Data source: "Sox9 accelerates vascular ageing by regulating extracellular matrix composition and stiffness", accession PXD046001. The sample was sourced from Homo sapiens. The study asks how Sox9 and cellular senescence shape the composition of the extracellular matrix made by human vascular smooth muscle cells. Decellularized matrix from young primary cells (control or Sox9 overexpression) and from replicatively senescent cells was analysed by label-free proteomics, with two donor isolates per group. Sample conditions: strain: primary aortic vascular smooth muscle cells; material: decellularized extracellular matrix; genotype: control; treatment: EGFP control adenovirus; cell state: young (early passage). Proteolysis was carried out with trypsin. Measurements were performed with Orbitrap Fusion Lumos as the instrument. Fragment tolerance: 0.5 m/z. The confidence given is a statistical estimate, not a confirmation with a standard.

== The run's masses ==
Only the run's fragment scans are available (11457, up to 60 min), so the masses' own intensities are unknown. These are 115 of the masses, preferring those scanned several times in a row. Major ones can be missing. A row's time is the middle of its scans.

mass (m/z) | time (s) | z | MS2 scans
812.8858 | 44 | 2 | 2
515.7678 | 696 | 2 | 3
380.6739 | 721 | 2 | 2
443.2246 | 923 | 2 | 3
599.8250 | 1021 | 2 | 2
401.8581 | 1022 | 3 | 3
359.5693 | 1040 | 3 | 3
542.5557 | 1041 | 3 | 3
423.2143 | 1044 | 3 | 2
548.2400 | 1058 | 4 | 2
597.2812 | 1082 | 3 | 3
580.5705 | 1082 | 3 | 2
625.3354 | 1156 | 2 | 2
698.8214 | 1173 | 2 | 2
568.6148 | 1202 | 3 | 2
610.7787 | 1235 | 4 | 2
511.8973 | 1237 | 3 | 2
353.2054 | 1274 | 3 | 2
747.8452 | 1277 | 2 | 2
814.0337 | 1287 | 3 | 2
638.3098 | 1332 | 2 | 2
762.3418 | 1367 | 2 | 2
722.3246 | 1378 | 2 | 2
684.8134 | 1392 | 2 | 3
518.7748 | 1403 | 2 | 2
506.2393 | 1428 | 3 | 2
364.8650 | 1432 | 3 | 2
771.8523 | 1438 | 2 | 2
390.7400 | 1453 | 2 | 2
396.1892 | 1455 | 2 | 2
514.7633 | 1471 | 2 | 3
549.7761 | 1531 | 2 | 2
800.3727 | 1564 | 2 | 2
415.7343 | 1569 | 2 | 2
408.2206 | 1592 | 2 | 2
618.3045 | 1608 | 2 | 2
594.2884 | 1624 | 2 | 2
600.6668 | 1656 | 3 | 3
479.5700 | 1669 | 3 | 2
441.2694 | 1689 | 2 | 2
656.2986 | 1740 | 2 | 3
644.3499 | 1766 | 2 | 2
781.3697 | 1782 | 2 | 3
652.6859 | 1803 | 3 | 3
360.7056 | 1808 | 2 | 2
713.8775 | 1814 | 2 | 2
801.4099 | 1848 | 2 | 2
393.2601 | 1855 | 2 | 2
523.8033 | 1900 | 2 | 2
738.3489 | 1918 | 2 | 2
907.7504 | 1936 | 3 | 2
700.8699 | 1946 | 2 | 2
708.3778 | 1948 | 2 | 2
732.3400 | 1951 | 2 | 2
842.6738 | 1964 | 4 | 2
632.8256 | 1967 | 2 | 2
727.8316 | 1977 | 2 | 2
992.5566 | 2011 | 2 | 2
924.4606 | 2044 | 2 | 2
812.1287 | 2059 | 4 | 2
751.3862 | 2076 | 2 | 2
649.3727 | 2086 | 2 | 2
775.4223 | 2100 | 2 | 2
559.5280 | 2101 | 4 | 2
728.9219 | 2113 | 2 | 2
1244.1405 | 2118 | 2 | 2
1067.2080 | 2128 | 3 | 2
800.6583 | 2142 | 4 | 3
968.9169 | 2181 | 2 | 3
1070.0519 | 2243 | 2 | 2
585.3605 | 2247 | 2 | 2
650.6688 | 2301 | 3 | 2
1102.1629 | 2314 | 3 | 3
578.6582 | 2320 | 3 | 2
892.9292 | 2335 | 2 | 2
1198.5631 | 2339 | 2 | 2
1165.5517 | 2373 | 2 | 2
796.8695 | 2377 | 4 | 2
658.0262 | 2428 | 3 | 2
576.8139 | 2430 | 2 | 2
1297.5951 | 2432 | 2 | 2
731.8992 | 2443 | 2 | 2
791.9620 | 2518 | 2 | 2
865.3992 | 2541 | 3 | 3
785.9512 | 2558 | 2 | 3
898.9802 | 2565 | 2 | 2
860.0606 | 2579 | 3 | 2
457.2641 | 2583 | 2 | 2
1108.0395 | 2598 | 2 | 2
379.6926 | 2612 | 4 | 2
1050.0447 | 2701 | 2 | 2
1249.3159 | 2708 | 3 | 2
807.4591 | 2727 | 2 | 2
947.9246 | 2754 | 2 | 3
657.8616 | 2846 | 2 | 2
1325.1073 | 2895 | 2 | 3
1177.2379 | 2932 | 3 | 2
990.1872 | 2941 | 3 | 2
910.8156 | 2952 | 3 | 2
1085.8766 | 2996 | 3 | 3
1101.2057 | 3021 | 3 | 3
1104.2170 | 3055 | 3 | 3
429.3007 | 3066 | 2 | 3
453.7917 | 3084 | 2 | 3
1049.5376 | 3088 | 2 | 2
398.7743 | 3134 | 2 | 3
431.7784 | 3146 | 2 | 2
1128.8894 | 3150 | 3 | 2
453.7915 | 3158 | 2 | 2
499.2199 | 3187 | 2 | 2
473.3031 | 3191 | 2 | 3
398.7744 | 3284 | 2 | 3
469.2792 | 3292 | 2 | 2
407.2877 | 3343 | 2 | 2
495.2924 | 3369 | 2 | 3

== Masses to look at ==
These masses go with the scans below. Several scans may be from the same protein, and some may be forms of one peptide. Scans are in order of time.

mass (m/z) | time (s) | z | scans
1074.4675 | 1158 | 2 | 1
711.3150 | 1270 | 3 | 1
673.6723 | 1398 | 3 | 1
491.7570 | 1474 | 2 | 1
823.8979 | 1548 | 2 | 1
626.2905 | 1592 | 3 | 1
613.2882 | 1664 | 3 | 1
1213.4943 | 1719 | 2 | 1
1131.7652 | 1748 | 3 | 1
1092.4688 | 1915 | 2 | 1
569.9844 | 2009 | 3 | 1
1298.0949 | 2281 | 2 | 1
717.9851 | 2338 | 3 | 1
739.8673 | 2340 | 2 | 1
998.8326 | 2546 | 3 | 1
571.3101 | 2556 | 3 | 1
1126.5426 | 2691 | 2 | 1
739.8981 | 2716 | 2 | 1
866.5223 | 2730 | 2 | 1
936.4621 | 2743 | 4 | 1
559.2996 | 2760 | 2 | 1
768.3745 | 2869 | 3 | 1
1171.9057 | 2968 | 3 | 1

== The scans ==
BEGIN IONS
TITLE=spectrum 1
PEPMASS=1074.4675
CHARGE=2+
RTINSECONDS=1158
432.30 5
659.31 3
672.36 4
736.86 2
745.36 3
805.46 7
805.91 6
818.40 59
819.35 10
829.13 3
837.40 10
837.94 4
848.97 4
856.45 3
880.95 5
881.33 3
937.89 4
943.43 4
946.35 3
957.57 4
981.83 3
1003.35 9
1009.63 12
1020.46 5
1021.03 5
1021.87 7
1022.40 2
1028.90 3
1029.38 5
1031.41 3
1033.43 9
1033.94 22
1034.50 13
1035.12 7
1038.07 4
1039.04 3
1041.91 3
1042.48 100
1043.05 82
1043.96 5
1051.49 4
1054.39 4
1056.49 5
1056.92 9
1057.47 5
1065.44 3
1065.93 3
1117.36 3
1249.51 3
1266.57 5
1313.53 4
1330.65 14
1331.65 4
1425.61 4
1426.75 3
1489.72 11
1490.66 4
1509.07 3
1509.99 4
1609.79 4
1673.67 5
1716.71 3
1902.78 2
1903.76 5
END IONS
Peaks accounted for:
y4 432.30
y7 +PC[Carbamidomethyl]E 818.40
y8 +K 946.35
y13 1489.72
y13^2 745.36
y15^2 +PS 837.40
y16^2 +S 880.95
y17^2 +N 937.89
b6 659.31
b9 +PQM[Oxidation] 1031.41
b12 +NGK 1330.65
b15 +PC[Carbamidomethyl]E 1716.71
b17 +GE 1902.78
b12-NH3 1313.53
a8 856.45
y9 or a9 1003.35
y7 M+1 819.35
b12 M+1 1331.65
y13 M+1 1490.66
First choice: LC[Carbamidomethyl]NSPSPQM[Oxidation]NGKPC[Carbamidomethyl]EGEAR 99%

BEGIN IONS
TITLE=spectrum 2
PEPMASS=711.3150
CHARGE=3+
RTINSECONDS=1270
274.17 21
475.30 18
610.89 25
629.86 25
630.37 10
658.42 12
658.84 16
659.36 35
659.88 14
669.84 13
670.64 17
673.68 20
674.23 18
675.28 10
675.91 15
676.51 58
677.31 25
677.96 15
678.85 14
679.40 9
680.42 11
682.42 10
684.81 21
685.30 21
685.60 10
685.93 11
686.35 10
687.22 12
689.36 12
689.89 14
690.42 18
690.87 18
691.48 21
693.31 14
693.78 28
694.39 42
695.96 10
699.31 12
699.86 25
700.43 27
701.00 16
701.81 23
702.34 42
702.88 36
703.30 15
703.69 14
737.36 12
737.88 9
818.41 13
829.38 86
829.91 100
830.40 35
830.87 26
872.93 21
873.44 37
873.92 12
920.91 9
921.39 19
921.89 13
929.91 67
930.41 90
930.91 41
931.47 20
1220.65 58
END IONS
Against scan 1, this peptide measures about 16.00 Da lighter. Shared peaks include scan 1's b6 and y7. Moved by the same mass, divided by the ion's charge: that scan's y13^2 to 737.36, y15^2 to 829.38, y16^2 to 872.93.
Peaks accounted for:
y7 818.41
y13^2 737.36
y15^2 +PS 829.38
y16^2 +S 872.93
y17^2 +N 930.41
b2 +LC[Carbamidomethyl] 274.17
b4 +NS 475.30
b6 +PS 659.36
First choice: LC[Carbamidomethyl]NSPSPQMNGKPC[Carbamidomethyl]EGEAR 90%

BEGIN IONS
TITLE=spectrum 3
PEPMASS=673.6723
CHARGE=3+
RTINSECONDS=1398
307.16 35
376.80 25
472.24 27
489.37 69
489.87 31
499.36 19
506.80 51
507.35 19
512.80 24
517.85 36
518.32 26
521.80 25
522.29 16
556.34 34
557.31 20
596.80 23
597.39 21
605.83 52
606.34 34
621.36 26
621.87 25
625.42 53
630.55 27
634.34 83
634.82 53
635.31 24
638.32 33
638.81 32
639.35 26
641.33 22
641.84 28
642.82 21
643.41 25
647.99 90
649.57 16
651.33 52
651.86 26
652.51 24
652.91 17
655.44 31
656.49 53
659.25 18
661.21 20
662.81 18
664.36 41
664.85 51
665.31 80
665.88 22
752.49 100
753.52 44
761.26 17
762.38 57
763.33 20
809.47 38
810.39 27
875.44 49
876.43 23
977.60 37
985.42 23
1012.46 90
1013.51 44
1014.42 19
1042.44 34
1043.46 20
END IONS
Peaks accounted for:
y5 499.36
y6 +G 556.34
y7 +V 655.44
y8 +P 752.49
y8^2 376.80
y9 +G 809.47
y11 +PA 977.60
y11^2 489.37
y12^2 +G 517.85
y15^2 +GPA 630.55
b6 659.25
b10 985.42
b11 +G 1042.44
b11^2 521.80
b13^2 +PA 605.83
b14^2 +G 634.34
b6-H2O 641.33
b11-H2O^2 512.80
b13-H2O^2 596.80
y8 M+1 753.52
b11 M+1 1043.46
First choice: [Carbamidomethyl]-SGDRGETGPAGPAGPVGPVGAR 25%; else SGD[Carbamidomethyl]RGETGPAGPAGPVGPVGAR 5%
Too few site-determining ions to place the modification firmly.

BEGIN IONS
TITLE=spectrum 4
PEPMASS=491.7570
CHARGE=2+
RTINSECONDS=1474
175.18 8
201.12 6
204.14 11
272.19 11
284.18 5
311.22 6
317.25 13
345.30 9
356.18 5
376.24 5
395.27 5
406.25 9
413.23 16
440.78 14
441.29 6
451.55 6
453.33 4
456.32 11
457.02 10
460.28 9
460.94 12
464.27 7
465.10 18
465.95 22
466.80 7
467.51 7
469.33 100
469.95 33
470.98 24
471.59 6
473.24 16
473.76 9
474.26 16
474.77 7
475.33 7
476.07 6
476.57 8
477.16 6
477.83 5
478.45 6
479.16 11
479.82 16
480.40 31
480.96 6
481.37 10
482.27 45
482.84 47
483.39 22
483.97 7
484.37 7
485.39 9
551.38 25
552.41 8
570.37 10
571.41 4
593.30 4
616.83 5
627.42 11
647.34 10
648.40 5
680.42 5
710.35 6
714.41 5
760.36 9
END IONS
Peaks accounted for:
y1 +R 175.18
y3 +LG 345.30
b4 395.27
b5 +S 482.27
y5-H2O 570.37
b5-H2O 464.27
b5-NH3 465.10
parent-H2O^2 482.84
First choice: [Gln->pyro-Glu]-QGPESRLGR 98%

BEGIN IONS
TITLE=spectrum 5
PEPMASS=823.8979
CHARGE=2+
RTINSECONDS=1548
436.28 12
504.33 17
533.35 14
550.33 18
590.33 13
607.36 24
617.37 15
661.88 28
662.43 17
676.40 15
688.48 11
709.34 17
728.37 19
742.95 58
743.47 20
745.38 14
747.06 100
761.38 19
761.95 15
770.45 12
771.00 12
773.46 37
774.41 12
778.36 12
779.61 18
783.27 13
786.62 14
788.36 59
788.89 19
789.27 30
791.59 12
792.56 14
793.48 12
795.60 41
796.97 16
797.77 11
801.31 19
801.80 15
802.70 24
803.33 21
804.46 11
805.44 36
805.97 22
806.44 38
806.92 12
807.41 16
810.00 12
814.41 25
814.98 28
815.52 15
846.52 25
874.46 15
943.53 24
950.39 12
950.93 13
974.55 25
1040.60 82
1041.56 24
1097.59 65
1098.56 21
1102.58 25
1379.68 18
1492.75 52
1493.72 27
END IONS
Peaks accounted for:
y6 676.40
y7 +P 773.46
y9 +P[Oxidation]G 943.53
y10 +P 1040.60
y11 +G 1097.59
y13^2 +PQ 661.88
y14 +G 1379.68
y15 +P[Oxidation] 1492.75
y15^2 747.06
y16^2 +P 795.60
b6 550.33
b7 +G 607.36
b10 +PP[Oxidation]G 874.46
b6-NH3 533.35
b7-NH3 590.33
a10 846.52
parent-H2O^2 814.98
y7 M+1 774.41
y10 M+1 1041.56
y11 M+1 1098.56
y15 M+1 1493.72
First choice: GPP[Oxidation]GPQGPP[Oxidation]GPP[Oxidation]GPSFR 65%; else GPP[Oxidation]GPQGPP[Oxidation]GPPGP[Oxidation]SFR 5%
Too few site-determining ions to place the modification firmly.

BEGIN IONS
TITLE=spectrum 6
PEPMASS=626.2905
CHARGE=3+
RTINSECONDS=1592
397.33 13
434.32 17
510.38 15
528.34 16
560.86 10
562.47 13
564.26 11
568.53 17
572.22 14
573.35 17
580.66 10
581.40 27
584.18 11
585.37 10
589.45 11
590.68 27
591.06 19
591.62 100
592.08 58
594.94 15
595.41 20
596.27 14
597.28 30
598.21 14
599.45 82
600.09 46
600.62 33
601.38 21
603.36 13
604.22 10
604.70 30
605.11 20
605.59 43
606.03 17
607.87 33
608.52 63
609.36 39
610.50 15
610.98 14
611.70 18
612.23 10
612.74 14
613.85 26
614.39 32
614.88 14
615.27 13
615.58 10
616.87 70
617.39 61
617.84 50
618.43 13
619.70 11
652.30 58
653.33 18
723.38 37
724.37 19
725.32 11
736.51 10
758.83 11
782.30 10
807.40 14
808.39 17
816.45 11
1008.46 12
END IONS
Peaks accounted for: none made
First choice: unknown

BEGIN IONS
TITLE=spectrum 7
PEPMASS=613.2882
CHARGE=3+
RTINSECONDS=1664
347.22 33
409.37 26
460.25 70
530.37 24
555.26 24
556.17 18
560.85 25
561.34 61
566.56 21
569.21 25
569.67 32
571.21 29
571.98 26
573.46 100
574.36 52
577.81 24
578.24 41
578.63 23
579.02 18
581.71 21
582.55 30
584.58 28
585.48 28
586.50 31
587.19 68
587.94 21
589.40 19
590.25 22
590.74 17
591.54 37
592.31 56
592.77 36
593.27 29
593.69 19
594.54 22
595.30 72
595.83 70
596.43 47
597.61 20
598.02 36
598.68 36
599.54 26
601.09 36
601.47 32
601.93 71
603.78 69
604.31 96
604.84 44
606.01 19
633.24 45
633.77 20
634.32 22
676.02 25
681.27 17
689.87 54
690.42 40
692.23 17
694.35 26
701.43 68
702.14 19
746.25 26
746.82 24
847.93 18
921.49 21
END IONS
Peaks accounted for:
y3 +ATR 347.22
y4 +L 460.25
y5 +L 573.46
y6 +Q 701.43
y8 +GY 921.49
b5 692.23
b9^2 569.67
b10^2 +Q 633.24
b11^2 +L 689.87
b12^2 +L 746.25
First choice: FSC[Carbamidomethyl]HC[Carbamidomethyl]PQGYQLLATR 90%

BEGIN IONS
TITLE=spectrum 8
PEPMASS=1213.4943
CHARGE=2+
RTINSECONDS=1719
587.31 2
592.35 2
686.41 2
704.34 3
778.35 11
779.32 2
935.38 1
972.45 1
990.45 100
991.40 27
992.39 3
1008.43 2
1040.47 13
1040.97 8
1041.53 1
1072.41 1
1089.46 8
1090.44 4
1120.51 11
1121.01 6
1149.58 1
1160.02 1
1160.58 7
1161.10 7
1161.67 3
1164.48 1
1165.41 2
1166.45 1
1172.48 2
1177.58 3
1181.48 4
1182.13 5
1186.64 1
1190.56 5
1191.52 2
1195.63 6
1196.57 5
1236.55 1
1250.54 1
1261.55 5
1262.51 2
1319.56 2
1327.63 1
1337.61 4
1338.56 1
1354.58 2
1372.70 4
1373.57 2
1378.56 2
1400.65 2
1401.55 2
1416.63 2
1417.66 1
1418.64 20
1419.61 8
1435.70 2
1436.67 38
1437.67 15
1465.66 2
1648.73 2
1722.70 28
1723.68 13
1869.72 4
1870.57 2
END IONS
Peaks accounted for:
y6 778.35
y8 +PD 990.45
y9 +V 1089.46
y10 +T 1190.56
y11 +A 1261.55
y10-H2O 1172.48
b6-H2O 686.41
b13-H2O 1416.63
y6 M+1 779.32
y8 M+1 991.40
y9 M+1 1090.44
y10 M+1 1191.52
y11 M+1 1262.51
First choice: VSC[Carbamidomethyl]PIM[Oxidation]PC[Carbamidomethyl]SN[Deamidated]ATVPDGEC[Carbamidomethyl]C[Carbamidomethyl]PR picked at isotope +2 85%

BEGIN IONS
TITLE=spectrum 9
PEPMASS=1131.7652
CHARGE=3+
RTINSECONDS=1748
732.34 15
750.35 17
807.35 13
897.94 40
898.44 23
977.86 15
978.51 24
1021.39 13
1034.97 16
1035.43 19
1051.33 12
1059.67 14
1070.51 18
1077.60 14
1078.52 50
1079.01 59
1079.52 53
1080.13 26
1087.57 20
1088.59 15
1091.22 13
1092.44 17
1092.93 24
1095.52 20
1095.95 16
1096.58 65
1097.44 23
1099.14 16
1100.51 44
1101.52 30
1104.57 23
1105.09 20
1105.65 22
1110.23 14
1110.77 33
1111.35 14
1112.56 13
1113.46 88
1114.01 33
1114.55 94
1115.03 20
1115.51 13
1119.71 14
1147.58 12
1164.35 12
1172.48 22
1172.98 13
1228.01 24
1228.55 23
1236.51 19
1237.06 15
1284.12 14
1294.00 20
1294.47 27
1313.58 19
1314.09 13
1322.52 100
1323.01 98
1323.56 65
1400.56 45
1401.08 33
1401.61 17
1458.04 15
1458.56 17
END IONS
Peaks accounted for:
y10 1147.58
y15^2 897.94
y16^2 +C[Carbamidomethyl] 977.86
y17^2 +N 1034.97
y18^2 +D 1092.44
y20^2 +QC[Carbamidomethyl] 1236.51
y22^2 +GD 1322.52
y24^2 +GV 1400.56
y25^2 +D 1458.04
b7 750.35
b7-H2O 732.34
y7 or b8 807.35
y19^2 or b20^2 1172.48
b22^2 or y21^2 1294.00
First choice: DTDM[Oxidation]DGVGDQC[Carbamidomethyl]DNC[Carbamidomethyl]PLEH[Carbamidomethyl]NPDQLDSDSDR 20%; else DTDM[Oxidation]DGVGDQC[Carbamidomethyl]DNC[Carbamidomethyl]PLE[Carbamidomethyl]HNPDQLDSDSDR 15%
Too few site-determining ions to place the modification firmly.

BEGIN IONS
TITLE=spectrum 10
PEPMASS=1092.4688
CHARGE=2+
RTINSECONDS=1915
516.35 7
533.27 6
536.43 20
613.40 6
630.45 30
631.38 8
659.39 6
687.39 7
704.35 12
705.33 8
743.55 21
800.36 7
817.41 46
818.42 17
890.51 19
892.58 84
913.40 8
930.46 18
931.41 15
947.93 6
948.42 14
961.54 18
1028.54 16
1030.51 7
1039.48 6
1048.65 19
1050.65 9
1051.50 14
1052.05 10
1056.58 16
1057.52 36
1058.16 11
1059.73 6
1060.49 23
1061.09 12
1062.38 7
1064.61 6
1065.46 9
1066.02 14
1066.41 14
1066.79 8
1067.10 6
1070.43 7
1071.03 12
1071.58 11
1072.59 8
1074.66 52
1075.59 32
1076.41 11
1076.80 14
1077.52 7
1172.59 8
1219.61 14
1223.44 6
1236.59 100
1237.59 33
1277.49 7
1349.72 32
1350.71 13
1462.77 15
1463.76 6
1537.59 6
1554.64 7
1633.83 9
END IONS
Peaks accounted for:
y4 516.35
y5 +N 630.45
y6 +I 743.55
y7 +M[Oxidation] 890.51
y8 +A 961.54
y10 +C[Carbamidomethyl]D 1236.59
y11 +I 1349.72
y12 +L 1462.77
y14 +GN 1633.83
y16^2 +NM[Oxidation] 947.93
b8 948.42
b10 +C[Carbamidomethyl]D 1223.44
b13 +AM[Oxidation]I 1554.64
y5-NH3 613.40
y10-NH3 1219.61
b4-H2O 533.27
b6-H2O 704.35
b8-H2O 930.46
b11-NH3 1277.49
b13-NH3 1537.59
y14^2 or b7-H2O 817.41
y5 M+1 631.38
y10 M+1 1237.59
y11 M+1 1350.71
y12 M+1 1463.76
First choice: EC[Carbamidomethyl]NM[Oxidation]GNLIC[Carbamidomethyl]DAM[Oxidation]INNNLR 99%

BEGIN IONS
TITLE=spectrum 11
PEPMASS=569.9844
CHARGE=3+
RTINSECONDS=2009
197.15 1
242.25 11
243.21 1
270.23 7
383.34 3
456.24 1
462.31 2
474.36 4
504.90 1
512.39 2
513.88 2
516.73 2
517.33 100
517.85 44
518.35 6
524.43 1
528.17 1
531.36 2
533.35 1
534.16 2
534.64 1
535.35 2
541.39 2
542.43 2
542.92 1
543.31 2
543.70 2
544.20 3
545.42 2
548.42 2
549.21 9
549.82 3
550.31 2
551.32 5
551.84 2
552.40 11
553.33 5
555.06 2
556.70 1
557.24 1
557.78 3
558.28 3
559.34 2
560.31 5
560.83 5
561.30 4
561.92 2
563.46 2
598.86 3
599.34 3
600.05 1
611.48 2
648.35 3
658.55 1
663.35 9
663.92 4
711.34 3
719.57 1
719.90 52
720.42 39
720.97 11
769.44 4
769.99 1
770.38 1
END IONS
Peaks accounted for:
y12^2 719.90
b4 535.35
b6 +AY 769.44
b4-H2O 517.33
a2 242.25
First choice: LRQHAYEHSLGKLR 80%

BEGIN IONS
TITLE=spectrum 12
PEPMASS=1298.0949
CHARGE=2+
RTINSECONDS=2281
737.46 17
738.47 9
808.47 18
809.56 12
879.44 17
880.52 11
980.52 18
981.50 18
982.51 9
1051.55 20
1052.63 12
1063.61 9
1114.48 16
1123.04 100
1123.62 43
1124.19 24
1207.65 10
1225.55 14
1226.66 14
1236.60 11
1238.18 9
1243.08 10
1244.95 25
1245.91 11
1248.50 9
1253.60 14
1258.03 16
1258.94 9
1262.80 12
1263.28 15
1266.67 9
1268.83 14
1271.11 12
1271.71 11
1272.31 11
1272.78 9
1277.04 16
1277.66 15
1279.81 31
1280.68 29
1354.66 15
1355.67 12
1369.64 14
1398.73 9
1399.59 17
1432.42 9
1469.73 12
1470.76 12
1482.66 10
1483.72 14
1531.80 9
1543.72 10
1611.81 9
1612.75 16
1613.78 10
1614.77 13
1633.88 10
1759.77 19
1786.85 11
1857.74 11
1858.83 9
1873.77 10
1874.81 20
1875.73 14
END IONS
Peaks accounted for:
y7 737.46
y8 +A 808.47
y12 1226.66
y13 +E 1355.67
y14 +Q 1483.72
y15 +E 1612.75
y16 +F 1759.77
y17 +D 1874.81
b8 982.51
b15 1786.85
b16 or y17-NH3 1857.74
y7 M+1 738.47
y8 M+1 809.56
y15 M+1 1613.78
y17 M+1 1875.73
First choice: LC[Carbamidomethyl]YVALDFEQEM[Oxidation]ATVASSSSLEK picked at isotope +1 30%; else LC[Carbamidomethyl]YVALDFEQ[Deamidated]EM[Oxidation]ATVASSSSLEK 5%
The extra dalton could be deamidation or an isotope peak.

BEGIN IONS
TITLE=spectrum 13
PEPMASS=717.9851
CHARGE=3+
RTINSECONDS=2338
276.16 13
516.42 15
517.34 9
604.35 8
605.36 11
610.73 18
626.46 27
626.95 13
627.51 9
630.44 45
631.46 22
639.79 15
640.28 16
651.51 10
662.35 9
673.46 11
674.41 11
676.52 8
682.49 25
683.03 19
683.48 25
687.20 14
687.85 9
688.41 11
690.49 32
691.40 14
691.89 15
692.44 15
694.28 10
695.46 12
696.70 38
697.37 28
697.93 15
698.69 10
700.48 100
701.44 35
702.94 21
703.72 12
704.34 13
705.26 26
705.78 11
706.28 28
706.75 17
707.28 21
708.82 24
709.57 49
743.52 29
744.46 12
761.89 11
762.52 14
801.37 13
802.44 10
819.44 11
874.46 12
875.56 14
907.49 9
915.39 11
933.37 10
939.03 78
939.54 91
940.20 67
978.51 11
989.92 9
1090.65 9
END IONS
Compared with scan 10, the neutral mass is about 31.99 Da lighter. Shared peaks include that scan's y4, y5 and y6.
Peaks accounted for:
y4 516.42
y5 +N 630.44
y6 +I 743.52
y7 +M 874.46
b6 706.28
b7 +L 819.44
b10^2 +IC[Carbamidomethyl]D 604.35
b11^2 +A 639.79
b12^2 +M 705.26
b13^2 +I 761.89
b7-H2O 801.37
b12-H2O^2 696.70
y5 M+1 631.46
y6 M+1 744.46
First choice: EC[Carbamidomethyl]NMGNLIC[Carbamidomethyl]DAMINNNLR 90%

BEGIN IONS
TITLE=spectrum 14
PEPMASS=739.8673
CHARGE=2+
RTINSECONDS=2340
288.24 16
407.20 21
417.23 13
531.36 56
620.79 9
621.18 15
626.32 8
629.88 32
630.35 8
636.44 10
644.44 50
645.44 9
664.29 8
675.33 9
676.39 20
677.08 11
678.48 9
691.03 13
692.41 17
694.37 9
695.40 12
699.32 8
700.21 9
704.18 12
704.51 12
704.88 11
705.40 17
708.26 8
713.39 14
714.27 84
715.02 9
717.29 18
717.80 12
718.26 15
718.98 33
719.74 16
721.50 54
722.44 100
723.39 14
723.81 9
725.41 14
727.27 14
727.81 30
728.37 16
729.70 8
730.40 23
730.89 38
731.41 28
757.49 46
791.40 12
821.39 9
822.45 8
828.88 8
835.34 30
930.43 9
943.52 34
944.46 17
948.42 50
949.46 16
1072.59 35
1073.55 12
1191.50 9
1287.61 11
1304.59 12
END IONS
Peaks accounted for:
y2 +IR 288.24
y3 +E 417.23
y4 +N 531.36
y5 +L 644.44
y6 +L 757.49
y7 +W 943.52
y8 +E 1072.59
b3 +[Carbamidomethyl]-GYE 407.20
b5 +EW 722.44
b6 +L 835.34
b7 +L 948.42
b9 +NE 1191.50
b10 +I 1304.59
y5-H2O 626.32
b7-H2O 930.43
b10-NH3 1287.61
parent-H2O^2 730.89
y5 M+1 645.44
b5 M+1 723.39
y7 M+1 944.46
b7 M+1 949.46
y8 M+1 1073.55
First choice: [Carbamidomethyl]-GYEEWLLNEIR 50%; else GYE[Carbamidomethyl]EWLLNEIR 40%
Too few site-determining ions to place the modification firmly.

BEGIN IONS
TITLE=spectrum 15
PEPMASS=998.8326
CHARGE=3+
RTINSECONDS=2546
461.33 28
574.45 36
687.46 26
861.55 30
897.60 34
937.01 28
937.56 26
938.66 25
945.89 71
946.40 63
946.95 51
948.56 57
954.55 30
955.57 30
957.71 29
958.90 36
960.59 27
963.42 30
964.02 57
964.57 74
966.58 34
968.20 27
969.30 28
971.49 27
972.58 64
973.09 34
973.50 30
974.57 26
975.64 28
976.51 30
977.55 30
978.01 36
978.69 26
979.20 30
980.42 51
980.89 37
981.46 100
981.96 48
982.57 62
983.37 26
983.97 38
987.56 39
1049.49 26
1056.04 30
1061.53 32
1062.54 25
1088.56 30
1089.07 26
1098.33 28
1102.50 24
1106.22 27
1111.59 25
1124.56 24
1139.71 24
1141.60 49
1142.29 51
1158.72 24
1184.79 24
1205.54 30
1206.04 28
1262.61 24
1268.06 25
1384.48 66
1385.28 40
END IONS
Peaks accounted for:
y4 461.33
y5 +L 574.45
y6 +I 687.46
y8 +SS 861.55
y9 +S 948.56
y10 +L 1061.53
y18^2 981.96
y20^2 +TF 1106.22
y21^2 +A 1141.60
y22^2 +Q 1205.54
y23^2 +L 1262.61
y25^2 +ED 1384.48
b23^2 1268.06
y11-H2O 1158.72
y10 M+1 1062.54
First choice: QVEDLQATFSSIHSFQDLSSSILAQSR 99%

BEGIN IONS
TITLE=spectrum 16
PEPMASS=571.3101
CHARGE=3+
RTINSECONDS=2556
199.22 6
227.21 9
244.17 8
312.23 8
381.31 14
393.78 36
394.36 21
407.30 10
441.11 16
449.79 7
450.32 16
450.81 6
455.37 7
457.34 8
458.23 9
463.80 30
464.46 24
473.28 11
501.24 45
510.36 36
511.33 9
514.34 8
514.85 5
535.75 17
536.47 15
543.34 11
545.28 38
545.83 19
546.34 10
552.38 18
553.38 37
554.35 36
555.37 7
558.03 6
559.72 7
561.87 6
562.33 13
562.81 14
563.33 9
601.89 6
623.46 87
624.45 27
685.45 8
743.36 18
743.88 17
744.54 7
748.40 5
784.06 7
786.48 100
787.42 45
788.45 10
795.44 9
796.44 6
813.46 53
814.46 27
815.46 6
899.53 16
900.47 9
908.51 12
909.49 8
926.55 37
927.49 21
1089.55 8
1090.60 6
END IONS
Peaks accounted for:
y3 +YAK 381.31
y4 +E 510.36
y5 +L 623.46
y5^2 312.23
y6 +Y 786.48
y6^2 393.78
y7 +L 899.53
y7^2 450.32
y8^2 +Q 514.34
y12^2 743.36
b2 +LL 227.21
b4 +ET 457.34
b6 +ID 685.45
b7 +Q 813.46
b7^2 407.30
b8 +L 926.55
b8^2 463.80
b9 +Y 1089.55
b9^2 545.28
b10^2 +L 601.89
y9-H2O^2 562.81
b5-H2O 552.38
b7-H2O 795.44
b8-H2O 908.51
b9-H2O^2 536.47
a2 199.22
y4 M+1 511.33
y5 M+1 624.45
y6 M+1 787.42
b7 M+1 814.46
y7 M+1 900.47
b8-H2O M+1 909.49
b8 M+1 927.49
b9 M+1 1090.60
First choice: LLETIDQLYLEYAK 99%

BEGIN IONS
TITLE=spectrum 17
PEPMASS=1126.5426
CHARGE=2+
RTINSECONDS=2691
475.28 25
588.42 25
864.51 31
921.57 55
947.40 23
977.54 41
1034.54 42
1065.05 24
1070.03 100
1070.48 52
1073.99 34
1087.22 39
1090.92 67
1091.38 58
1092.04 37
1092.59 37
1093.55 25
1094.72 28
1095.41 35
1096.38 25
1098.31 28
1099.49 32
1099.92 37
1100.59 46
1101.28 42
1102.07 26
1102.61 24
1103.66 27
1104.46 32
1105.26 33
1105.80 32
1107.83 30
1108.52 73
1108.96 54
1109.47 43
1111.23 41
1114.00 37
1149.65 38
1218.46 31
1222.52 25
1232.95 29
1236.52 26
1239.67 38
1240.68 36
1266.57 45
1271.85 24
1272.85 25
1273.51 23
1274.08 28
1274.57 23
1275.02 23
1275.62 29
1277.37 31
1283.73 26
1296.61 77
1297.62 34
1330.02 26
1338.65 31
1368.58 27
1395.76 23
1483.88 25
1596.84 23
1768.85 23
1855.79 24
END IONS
Peaks accounted for:
y5 475.28
y6 +L 588.42
y8 +FE[Carbamidomethyl] 921.57
y9 +I 1034.54
y10 +D 1149.65
y11 +F 1296.61
y12 +V 1395.76
y14 +NS 1596.84
y16 +GD 1768.85
y20^2 1070.03
b11 1103.66
b12 +D 1218.46
y11 M+1 1297.62
First choice: IPESGGDNSVFDIFE[Carbamidomethyl]LTGAAR 35%; else IPESGGDNSVFD[Carbamidomethyl]IFELTGAAR 30%
Too few site-determining ions to place the modification firmly.

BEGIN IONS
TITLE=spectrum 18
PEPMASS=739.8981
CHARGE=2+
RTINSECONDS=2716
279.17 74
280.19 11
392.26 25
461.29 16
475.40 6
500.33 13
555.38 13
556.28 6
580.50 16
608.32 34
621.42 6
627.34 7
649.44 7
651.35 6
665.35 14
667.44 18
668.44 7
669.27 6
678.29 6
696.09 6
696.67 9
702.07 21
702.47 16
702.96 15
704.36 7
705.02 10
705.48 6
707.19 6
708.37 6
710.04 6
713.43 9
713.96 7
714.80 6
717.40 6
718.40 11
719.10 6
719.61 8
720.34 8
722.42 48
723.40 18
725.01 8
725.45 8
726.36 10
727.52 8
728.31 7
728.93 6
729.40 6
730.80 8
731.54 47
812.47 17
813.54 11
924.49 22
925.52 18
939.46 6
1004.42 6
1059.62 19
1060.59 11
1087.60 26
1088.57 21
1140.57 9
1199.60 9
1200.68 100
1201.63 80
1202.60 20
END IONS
Peaks accounted for:
y2 +PY 279.17
y3 +L 392.26
y4 +Y 555.38
y5 +L 668.44
y6 +G 725.45
y7 +S 812.47
y8 +I 925.52
y10 +SQ 1140.57
b7 667.44
b10 +SGL 924.49
b11 +Y 1087.60
b12 +L 1200.68
y5-NH3 651.35
y6-NH3 708.37
b7-H2O 649.44
a11 1059.62
y4 M+1 556.28
y7 M+1 813.54
b11 M+1 1088.57
b12 M+1 1201.63
First choice: GPLASQISGLYLPY 99%

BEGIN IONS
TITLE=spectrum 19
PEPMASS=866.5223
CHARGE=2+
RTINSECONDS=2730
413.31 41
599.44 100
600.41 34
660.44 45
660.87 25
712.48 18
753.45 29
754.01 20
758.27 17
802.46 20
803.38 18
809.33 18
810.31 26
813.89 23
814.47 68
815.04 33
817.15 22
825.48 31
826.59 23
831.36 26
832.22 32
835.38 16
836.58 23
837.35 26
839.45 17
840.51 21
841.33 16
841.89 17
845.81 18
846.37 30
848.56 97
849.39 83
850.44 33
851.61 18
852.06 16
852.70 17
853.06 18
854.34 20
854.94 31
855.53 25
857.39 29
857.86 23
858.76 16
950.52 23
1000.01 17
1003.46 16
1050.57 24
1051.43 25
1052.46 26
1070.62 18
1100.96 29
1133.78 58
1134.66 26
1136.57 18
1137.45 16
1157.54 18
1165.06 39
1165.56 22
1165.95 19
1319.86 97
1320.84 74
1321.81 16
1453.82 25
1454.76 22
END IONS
Peaks accounted for:
y5 599.44
y6 +I 712.48
y7 +L 825.48
y12 1319.86
y12^2 660.44
b3 +[Carbamidomethyl]-ILE 413.31
b10 1133.78
parent-H2O^2 857.86
y5 M+1 600.41
b10 M+1 1134.66
y12 M+1 1320.84
First choice: [Carbamidomethyl]-ILEPGLNILIPVLDR 55%; else ILE[Carbamidomethyl]PGLNILIPVLDR 35%
Too few site-determining ions to place the modification firmly.

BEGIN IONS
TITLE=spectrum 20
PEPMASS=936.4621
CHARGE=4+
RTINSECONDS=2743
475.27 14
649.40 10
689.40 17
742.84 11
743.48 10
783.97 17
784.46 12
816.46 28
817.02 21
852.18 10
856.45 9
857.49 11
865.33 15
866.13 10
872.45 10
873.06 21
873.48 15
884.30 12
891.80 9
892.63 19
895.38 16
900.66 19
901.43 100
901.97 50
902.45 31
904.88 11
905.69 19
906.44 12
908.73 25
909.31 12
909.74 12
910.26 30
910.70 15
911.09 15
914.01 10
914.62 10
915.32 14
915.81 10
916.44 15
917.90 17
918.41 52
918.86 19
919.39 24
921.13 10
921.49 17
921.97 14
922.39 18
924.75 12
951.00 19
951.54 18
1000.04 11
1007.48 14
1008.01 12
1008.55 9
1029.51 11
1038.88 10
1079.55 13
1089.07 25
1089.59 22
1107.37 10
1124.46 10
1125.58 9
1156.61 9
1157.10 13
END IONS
Peaks accounted for:
y15^2 901.43
y16^2 +V 951.00
y18^2 +YL 1089.07
b9 951.54
b10 +Q 1079.55
b17^2 921.97
b19^2 +VG 1000.04
y17^2 or y8-H2O 1007.48
First choice: FQSSAVM[Oxidation]ALQEASEAYLVGLFEDTNLC[Carbamidomethyl]AIH[Carbamidomethyl]AKR 15%; else FQSSAVM[Oxidation]ALQEASEAYLVGLFE[Carbamidomethyl]DTNLC[Carbamidomethyl]AIHAKR 10%; else FQSSAVM[Oxidation]ALQEASEAYLVGLFEDTNLC[Carbamidomethyl]AIHAK[Carbamidomethyl]R 10%; else FQSSAVM[Oxidation]ALQEASEAYLVGLFED[Carbamidomethyl]TNLC[Carbamidomethyl]AIHAKR 5%
Too few site-determining ions to place the modification firmly.

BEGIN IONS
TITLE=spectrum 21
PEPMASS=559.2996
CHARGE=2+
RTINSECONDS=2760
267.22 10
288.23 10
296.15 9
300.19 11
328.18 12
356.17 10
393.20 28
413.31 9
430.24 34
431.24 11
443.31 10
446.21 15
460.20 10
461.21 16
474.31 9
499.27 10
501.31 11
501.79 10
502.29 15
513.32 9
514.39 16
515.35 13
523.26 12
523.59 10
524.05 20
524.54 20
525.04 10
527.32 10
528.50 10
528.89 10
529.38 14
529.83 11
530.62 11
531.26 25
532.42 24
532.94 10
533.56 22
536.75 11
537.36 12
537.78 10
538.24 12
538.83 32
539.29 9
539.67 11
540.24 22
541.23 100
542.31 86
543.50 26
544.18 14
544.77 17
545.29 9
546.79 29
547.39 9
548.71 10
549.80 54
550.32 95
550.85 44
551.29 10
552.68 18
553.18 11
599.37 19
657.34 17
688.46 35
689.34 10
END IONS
Peaks accounted for:
y2 +TF 267.22
y3 +Y 430.24
y4 +A 501.31
y6 +VG 657.34
b4 461.21
b7 +VGA 688.46
b3-H2O 296.15
b4-H2O 443.31
b6-H2O 599.37
parent-H2O^2 550.32
y3 M+1 431.24
b7 M+1 689.34
First choice: LTVFVGAYTF 90%

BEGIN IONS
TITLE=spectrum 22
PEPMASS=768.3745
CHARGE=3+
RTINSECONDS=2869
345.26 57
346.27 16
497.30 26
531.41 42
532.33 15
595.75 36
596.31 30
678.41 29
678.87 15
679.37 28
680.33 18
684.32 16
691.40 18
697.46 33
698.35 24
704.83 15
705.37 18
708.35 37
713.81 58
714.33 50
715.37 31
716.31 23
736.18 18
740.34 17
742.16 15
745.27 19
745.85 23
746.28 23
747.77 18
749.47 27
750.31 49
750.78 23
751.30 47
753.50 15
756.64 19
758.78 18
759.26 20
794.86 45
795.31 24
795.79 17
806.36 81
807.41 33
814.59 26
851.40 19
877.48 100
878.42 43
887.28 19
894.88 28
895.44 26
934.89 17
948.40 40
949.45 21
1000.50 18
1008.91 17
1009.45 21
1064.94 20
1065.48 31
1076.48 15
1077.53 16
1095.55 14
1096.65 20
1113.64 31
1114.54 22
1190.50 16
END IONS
Peaks accounted for:
y3 +GIR 345.26
y4 +W 531.41
y5 +C[Carbamidomethyl] 691.40
y6 +D 806.36
y7 +A 877.48
y8 +A 948.40
y9 +Q 1076.48
y10 +N 1190.50
y10^2 595.75
y13^2 +DAI 745.27
y14^2 +V 794.86
y15^2 +I 851.40
y16^2 +S 894.88
b8 814.59
b10 +DA 1000.50
b11 +I 1113.64
b13^2 +NQ 678.41
b14^2 +A 713.81
b15^2 +A 749.47
b17^2 +DC[Carbamidomethyl] 887.28
b20^2 +WGI 1065.48
b5-H2O 497.30
y4 M+1 532.33
y6 M+1 807.41
y7 M+1 878.42
y8 M+1 949.45
b11 M+1 1114.54
First choice: ESLNASIVDAINQAADC[Carbamidomethyl]WGIR 99%

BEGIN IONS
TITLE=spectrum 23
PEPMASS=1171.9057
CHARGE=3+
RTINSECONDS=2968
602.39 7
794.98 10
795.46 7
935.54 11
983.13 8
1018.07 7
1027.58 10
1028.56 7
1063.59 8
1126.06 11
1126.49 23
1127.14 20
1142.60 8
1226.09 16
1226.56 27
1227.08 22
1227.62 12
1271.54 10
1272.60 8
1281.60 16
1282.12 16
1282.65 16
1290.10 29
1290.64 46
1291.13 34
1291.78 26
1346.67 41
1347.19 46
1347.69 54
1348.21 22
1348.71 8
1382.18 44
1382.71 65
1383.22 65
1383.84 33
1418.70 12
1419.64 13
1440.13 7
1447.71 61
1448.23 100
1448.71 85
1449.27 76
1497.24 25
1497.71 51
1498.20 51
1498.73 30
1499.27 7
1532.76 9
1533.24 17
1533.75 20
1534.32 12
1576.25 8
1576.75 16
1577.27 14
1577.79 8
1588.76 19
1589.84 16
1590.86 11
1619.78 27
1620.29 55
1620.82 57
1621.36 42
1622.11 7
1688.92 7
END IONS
Peaks accounted for:
y9 1027.58
y10 +D 1142.60
y11 +E 1271.54
y12 +F 1418.70
y14 +GL 1588.76
y14^2 794.98
y18^2 1018.07
y20^2 +SE 1126.49
y22^2 +EA 1226.56
y23^2 +Q 1290.10
y24^2 +L 1346.67
y25^2 +A 1382.18
y26^2 +M 1447.71
y27^2 +V 1497.71
y28^2 +A 1533.24
y29^2 +S 1576.75
y30^2 +S 1619.78
b9 935.54
b10 +Q 1063.59
y7-NH3 795.46
b6-H2O 602.39
b15-NH3 1533.75
y9 M+1 1028.56
y11 M+1 1272.60
y12 M+1 1419.64
y14 M+1 1589.84
First choice: FQSSAVMALQEASEAYLVGLFEDTNLC[Carbamidomethyl]AIHAK 99%

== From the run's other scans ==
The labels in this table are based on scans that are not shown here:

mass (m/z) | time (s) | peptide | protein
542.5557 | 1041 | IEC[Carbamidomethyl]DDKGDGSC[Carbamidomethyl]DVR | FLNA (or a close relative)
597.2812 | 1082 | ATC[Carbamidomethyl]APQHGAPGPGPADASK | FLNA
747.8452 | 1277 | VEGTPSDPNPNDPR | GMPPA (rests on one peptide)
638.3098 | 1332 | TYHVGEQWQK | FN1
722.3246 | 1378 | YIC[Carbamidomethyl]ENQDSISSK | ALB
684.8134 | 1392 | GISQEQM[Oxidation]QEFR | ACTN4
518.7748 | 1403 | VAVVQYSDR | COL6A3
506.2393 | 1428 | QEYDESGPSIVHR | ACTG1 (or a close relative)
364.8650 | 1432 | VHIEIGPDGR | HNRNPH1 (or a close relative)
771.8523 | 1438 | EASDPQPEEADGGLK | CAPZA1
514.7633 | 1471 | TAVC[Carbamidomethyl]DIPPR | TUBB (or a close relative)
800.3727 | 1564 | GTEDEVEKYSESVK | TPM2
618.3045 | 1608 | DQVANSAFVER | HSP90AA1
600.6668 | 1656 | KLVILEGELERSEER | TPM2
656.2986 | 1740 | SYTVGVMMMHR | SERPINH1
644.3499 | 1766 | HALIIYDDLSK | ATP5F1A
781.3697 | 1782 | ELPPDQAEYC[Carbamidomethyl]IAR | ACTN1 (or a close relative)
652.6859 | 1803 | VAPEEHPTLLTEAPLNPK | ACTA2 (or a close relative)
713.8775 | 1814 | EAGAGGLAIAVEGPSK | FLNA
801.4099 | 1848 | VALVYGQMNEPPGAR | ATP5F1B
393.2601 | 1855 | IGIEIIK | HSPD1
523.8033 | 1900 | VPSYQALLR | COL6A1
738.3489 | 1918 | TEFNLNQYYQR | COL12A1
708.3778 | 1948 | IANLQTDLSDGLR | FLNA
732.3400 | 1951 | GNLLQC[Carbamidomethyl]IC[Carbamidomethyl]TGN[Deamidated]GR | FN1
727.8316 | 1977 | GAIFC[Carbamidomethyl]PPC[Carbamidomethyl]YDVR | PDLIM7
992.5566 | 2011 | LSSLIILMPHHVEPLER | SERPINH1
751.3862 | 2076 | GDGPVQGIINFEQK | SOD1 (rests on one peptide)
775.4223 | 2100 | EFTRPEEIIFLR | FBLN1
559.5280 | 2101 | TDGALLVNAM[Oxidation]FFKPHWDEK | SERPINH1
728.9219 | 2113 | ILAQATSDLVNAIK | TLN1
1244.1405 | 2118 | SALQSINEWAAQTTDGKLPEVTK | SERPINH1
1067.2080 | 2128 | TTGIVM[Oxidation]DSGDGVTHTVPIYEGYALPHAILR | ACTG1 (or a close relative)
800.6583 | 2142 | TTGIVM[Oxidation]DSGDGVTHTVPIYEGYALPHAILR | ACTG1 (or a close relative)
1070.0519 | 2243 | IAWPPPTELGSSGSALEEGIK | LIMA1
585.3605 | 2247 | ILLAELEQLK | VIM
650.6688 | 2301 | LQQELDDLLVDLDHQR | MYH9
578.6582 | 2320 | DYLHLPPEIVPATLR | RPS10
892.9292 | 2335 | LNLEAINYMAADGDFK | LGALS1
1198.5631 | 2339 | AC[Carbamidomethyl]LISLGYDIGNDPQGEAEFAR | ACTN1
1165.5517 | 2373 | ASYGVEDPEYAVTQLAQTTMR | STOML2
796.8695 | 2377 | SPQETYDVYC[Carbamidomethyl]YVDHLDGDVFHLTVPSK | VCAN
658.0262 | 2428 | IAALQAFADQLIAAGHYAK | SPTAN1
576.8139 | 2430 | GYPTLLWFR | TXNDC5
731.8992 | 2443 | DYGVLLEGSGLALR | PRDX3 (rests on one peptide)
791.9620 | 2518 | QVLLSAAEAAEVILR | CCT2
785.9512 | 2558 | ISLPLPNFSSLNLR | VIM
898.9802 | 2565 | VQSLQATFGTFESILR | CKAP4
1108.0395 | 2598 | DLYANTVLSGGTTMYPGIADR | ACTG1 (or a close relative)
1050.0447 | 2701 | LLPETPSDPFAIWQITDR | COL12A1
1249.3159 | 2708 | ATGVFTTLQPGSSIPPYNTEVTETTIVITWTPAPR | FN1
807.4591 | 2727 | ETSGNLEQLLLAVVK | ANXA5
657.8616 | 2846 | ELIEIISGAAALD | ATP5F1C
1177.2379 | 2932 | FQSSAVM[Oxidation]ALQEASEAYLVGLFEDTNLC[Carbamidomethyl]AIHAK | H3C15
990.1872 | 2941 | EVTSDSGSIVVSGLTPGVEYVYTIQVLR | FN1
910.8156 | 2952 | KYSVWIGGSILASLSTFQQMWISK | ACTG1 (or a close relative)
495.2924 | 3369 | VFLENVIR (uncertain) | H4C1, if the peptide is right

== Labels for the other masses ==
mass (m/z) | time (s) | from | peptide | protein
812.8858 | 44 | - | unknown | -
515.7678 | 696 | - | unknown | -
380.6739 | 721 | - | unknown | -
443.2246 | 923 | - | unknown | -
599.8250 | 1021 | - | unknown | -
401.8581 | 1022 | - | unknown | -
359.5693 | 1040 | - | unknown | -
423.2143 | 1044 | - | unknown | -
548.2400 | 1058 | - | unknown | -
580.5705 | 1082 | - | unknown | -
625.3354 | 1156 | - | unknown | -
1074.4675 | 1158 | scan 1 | LC[Carbamidomethyl]NSPSPQM[Oxidation]NGKPC[Carbamidomethyl]EGEAR | THBS1
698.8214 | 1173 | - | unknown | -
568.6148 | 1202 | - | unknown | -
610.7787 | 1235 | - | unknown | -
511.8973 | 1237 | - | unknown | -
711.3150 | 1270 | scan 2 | LC[Carbamidomethyl]NSPSPQMNGKPC[Carbamidomethyl]EGEAR | THBS1
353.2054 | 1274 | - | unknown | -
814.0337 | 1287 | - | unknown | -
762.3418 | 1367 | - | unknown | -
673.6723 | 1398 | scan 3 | [Carbamidomethyl]-SGDRGETGPAGPAGPVGPVGAR (only a guess) | COL1A1, if the peptide is right
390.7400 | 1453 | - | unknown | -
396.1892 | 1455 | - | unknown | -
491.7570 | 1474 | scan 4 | [Gln->pyro-Glu]-QGPESRLGR | TRIM25
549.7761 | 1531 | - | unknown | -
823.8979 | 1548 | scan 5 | GPP[Oxidation]GPQGPP[Oxidation]GPP[Oxidation]GPSFR (uncertain) | COL18A1, if the peptide is right
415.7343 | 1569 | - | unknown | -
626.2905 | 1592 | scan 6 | unknown | -
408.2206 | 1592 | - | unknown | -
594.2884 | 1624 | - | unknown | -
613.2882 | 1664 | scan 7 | FSC[Carbamidomethyl]HC[Carbamidomethyl]PQGYQLLATR | EFEMP2
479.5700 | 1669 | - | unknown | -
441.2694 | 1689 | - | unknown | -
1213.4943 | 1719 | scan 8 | VSC[Carbamidomethyl]PIM[Oxidation]PC[Carbamidomethyl]SN[Deamidated]ATVPDGEC[Carbamidomethyl]C[Carbamidomethyl]PR picked at isotope +2 | THBS1
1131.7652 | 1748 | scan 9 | DTDM[Oxidation]DGVGDQC[Carbamidomethyl]DNC[Carbamidomethyl]PLEH[Carbamidomethyl]NPDQLDSDSDR (only a guess) | THBS1, if the peptide is right
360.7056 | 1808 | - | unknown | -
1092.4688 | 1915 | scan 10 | EC[Carbamidomethyl]NM[Oxidation]GNLIC[Carbamidomethyl]DAM[Oxidation]INNNLR | NT5E
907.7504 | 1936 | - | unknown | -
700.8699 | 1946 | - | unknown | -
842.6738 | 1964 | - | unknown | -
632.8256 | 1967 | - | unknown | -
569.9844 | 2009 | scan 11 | LRQHAYEHSLGKLR (uncertain) | PLIN3, if the peptide is right
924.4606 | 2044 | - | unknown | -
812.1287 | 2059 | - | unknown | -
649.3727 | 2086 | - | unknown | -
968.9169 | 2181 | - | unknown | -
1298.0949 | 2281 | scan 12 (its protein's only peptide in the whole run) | LC[Carbamidomethyl]YVALDFEQEM[Oxidation]ATVASSSSLEK picked at isotope +1 (only a guess) | POTEF, if the peptide is right (rests on one peptide)
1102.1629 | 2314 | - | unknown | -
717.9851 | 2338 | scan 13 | EC[Carbamidomethyl]NMGNLIC[Carbamidomethyl]DAMINNNLR | NT5E
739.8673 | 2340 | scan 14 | [Carbamidomethyl]-GYEEWLLNEIR (site uncertain) | ACTN1 (or a close relative)
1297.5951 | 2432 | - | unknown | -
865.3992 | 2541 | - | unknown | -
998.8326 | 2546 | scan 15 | QVEDLQATFSSIHSFQDLSSSILAQSR | PLIN3
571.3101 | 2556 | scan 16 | LLETIDQLYLEYAK | ACTN1
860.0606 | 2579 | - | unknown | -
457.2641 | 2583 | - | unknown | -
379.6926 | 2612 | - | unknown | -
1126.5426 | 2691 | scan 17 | IPESGGDNSVFDIFE[Carbamidomethyl]LTGAAR (only a guess) | THBS1, if the peptide is right
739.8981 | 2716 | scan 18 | GPLASQISGLYLPY | NT5E
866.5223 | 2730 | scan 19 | [Carbamidomethyl]-ILEPGLNILIPVLDR (site uncertain) | STOML2
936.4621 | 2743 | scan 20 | FQSSAVM[Oxidation]ALQEASEAYLVGLFEDTNLC[Carbamidomethyl]AIH[Carbamidomethyl]AKR (only a guess) | H3C15, if the peptide is right
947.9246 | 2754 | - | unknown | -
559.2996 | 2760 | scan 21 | LTVFVGAYTF | EFEMP2
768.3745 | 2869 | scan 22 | ESLNASIVDAINQAADC[Carbamidomethyl]WGIR | STOML2
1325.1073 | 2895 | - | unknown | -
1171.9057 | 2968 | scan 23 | FQSSAVMALQEASEAYLVGLFEDTNLC[Carbamidomethyl]AIHAK | H3C15
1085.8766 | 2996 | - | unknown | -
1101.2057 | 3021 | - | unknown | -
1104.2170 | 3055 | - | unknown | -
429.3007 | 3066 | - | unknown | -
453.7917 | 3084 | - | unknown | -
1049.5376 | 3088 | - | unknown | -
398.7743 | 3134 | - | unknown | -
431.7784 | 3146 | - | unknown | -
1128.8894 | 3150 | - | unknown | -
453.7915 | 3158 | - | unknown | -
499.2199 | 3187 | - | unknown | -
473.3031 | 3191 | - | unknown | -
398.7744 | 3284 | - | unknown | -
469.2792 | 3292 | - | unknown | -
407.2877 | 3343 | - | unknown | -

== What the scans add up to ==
- Scans 1, 2 and 8: 2 peptides of Thrombospondin-1 (THBS1, P07996). These scans cover residues 351-371 and 461-479 of its 1170 residues. Scans 9 and 17 may belong here too.
- Scans 7 and 21: 2 peptides of EGF-containing fibulin-like extracellular matrix protein 2 (EFEMP2, O95967). These scans cover residues 265-279 and 434-443 of its 443 residues.
- Scans 10, 13 and 18: 2 peptides of 5'-nucleotidase (NT5E, P21589). These scans cover residues 148-161 and 357-374 of its 574 residues.
- Scans 14 and 16: 2 peptides of Alpha-actinin-1 (ACTN1, P12814). These scans cover residues 377-387 and 503-516 of its 892 residues. 1 of the peptides could also come from a close relative.
- Scans 19 and 22: 2 peptides of Stomatin-like protein 2, mitochondrial (STOML2, Q9UJZ1). These scans cover residues 58-72 and 151-171 of its 356 residues.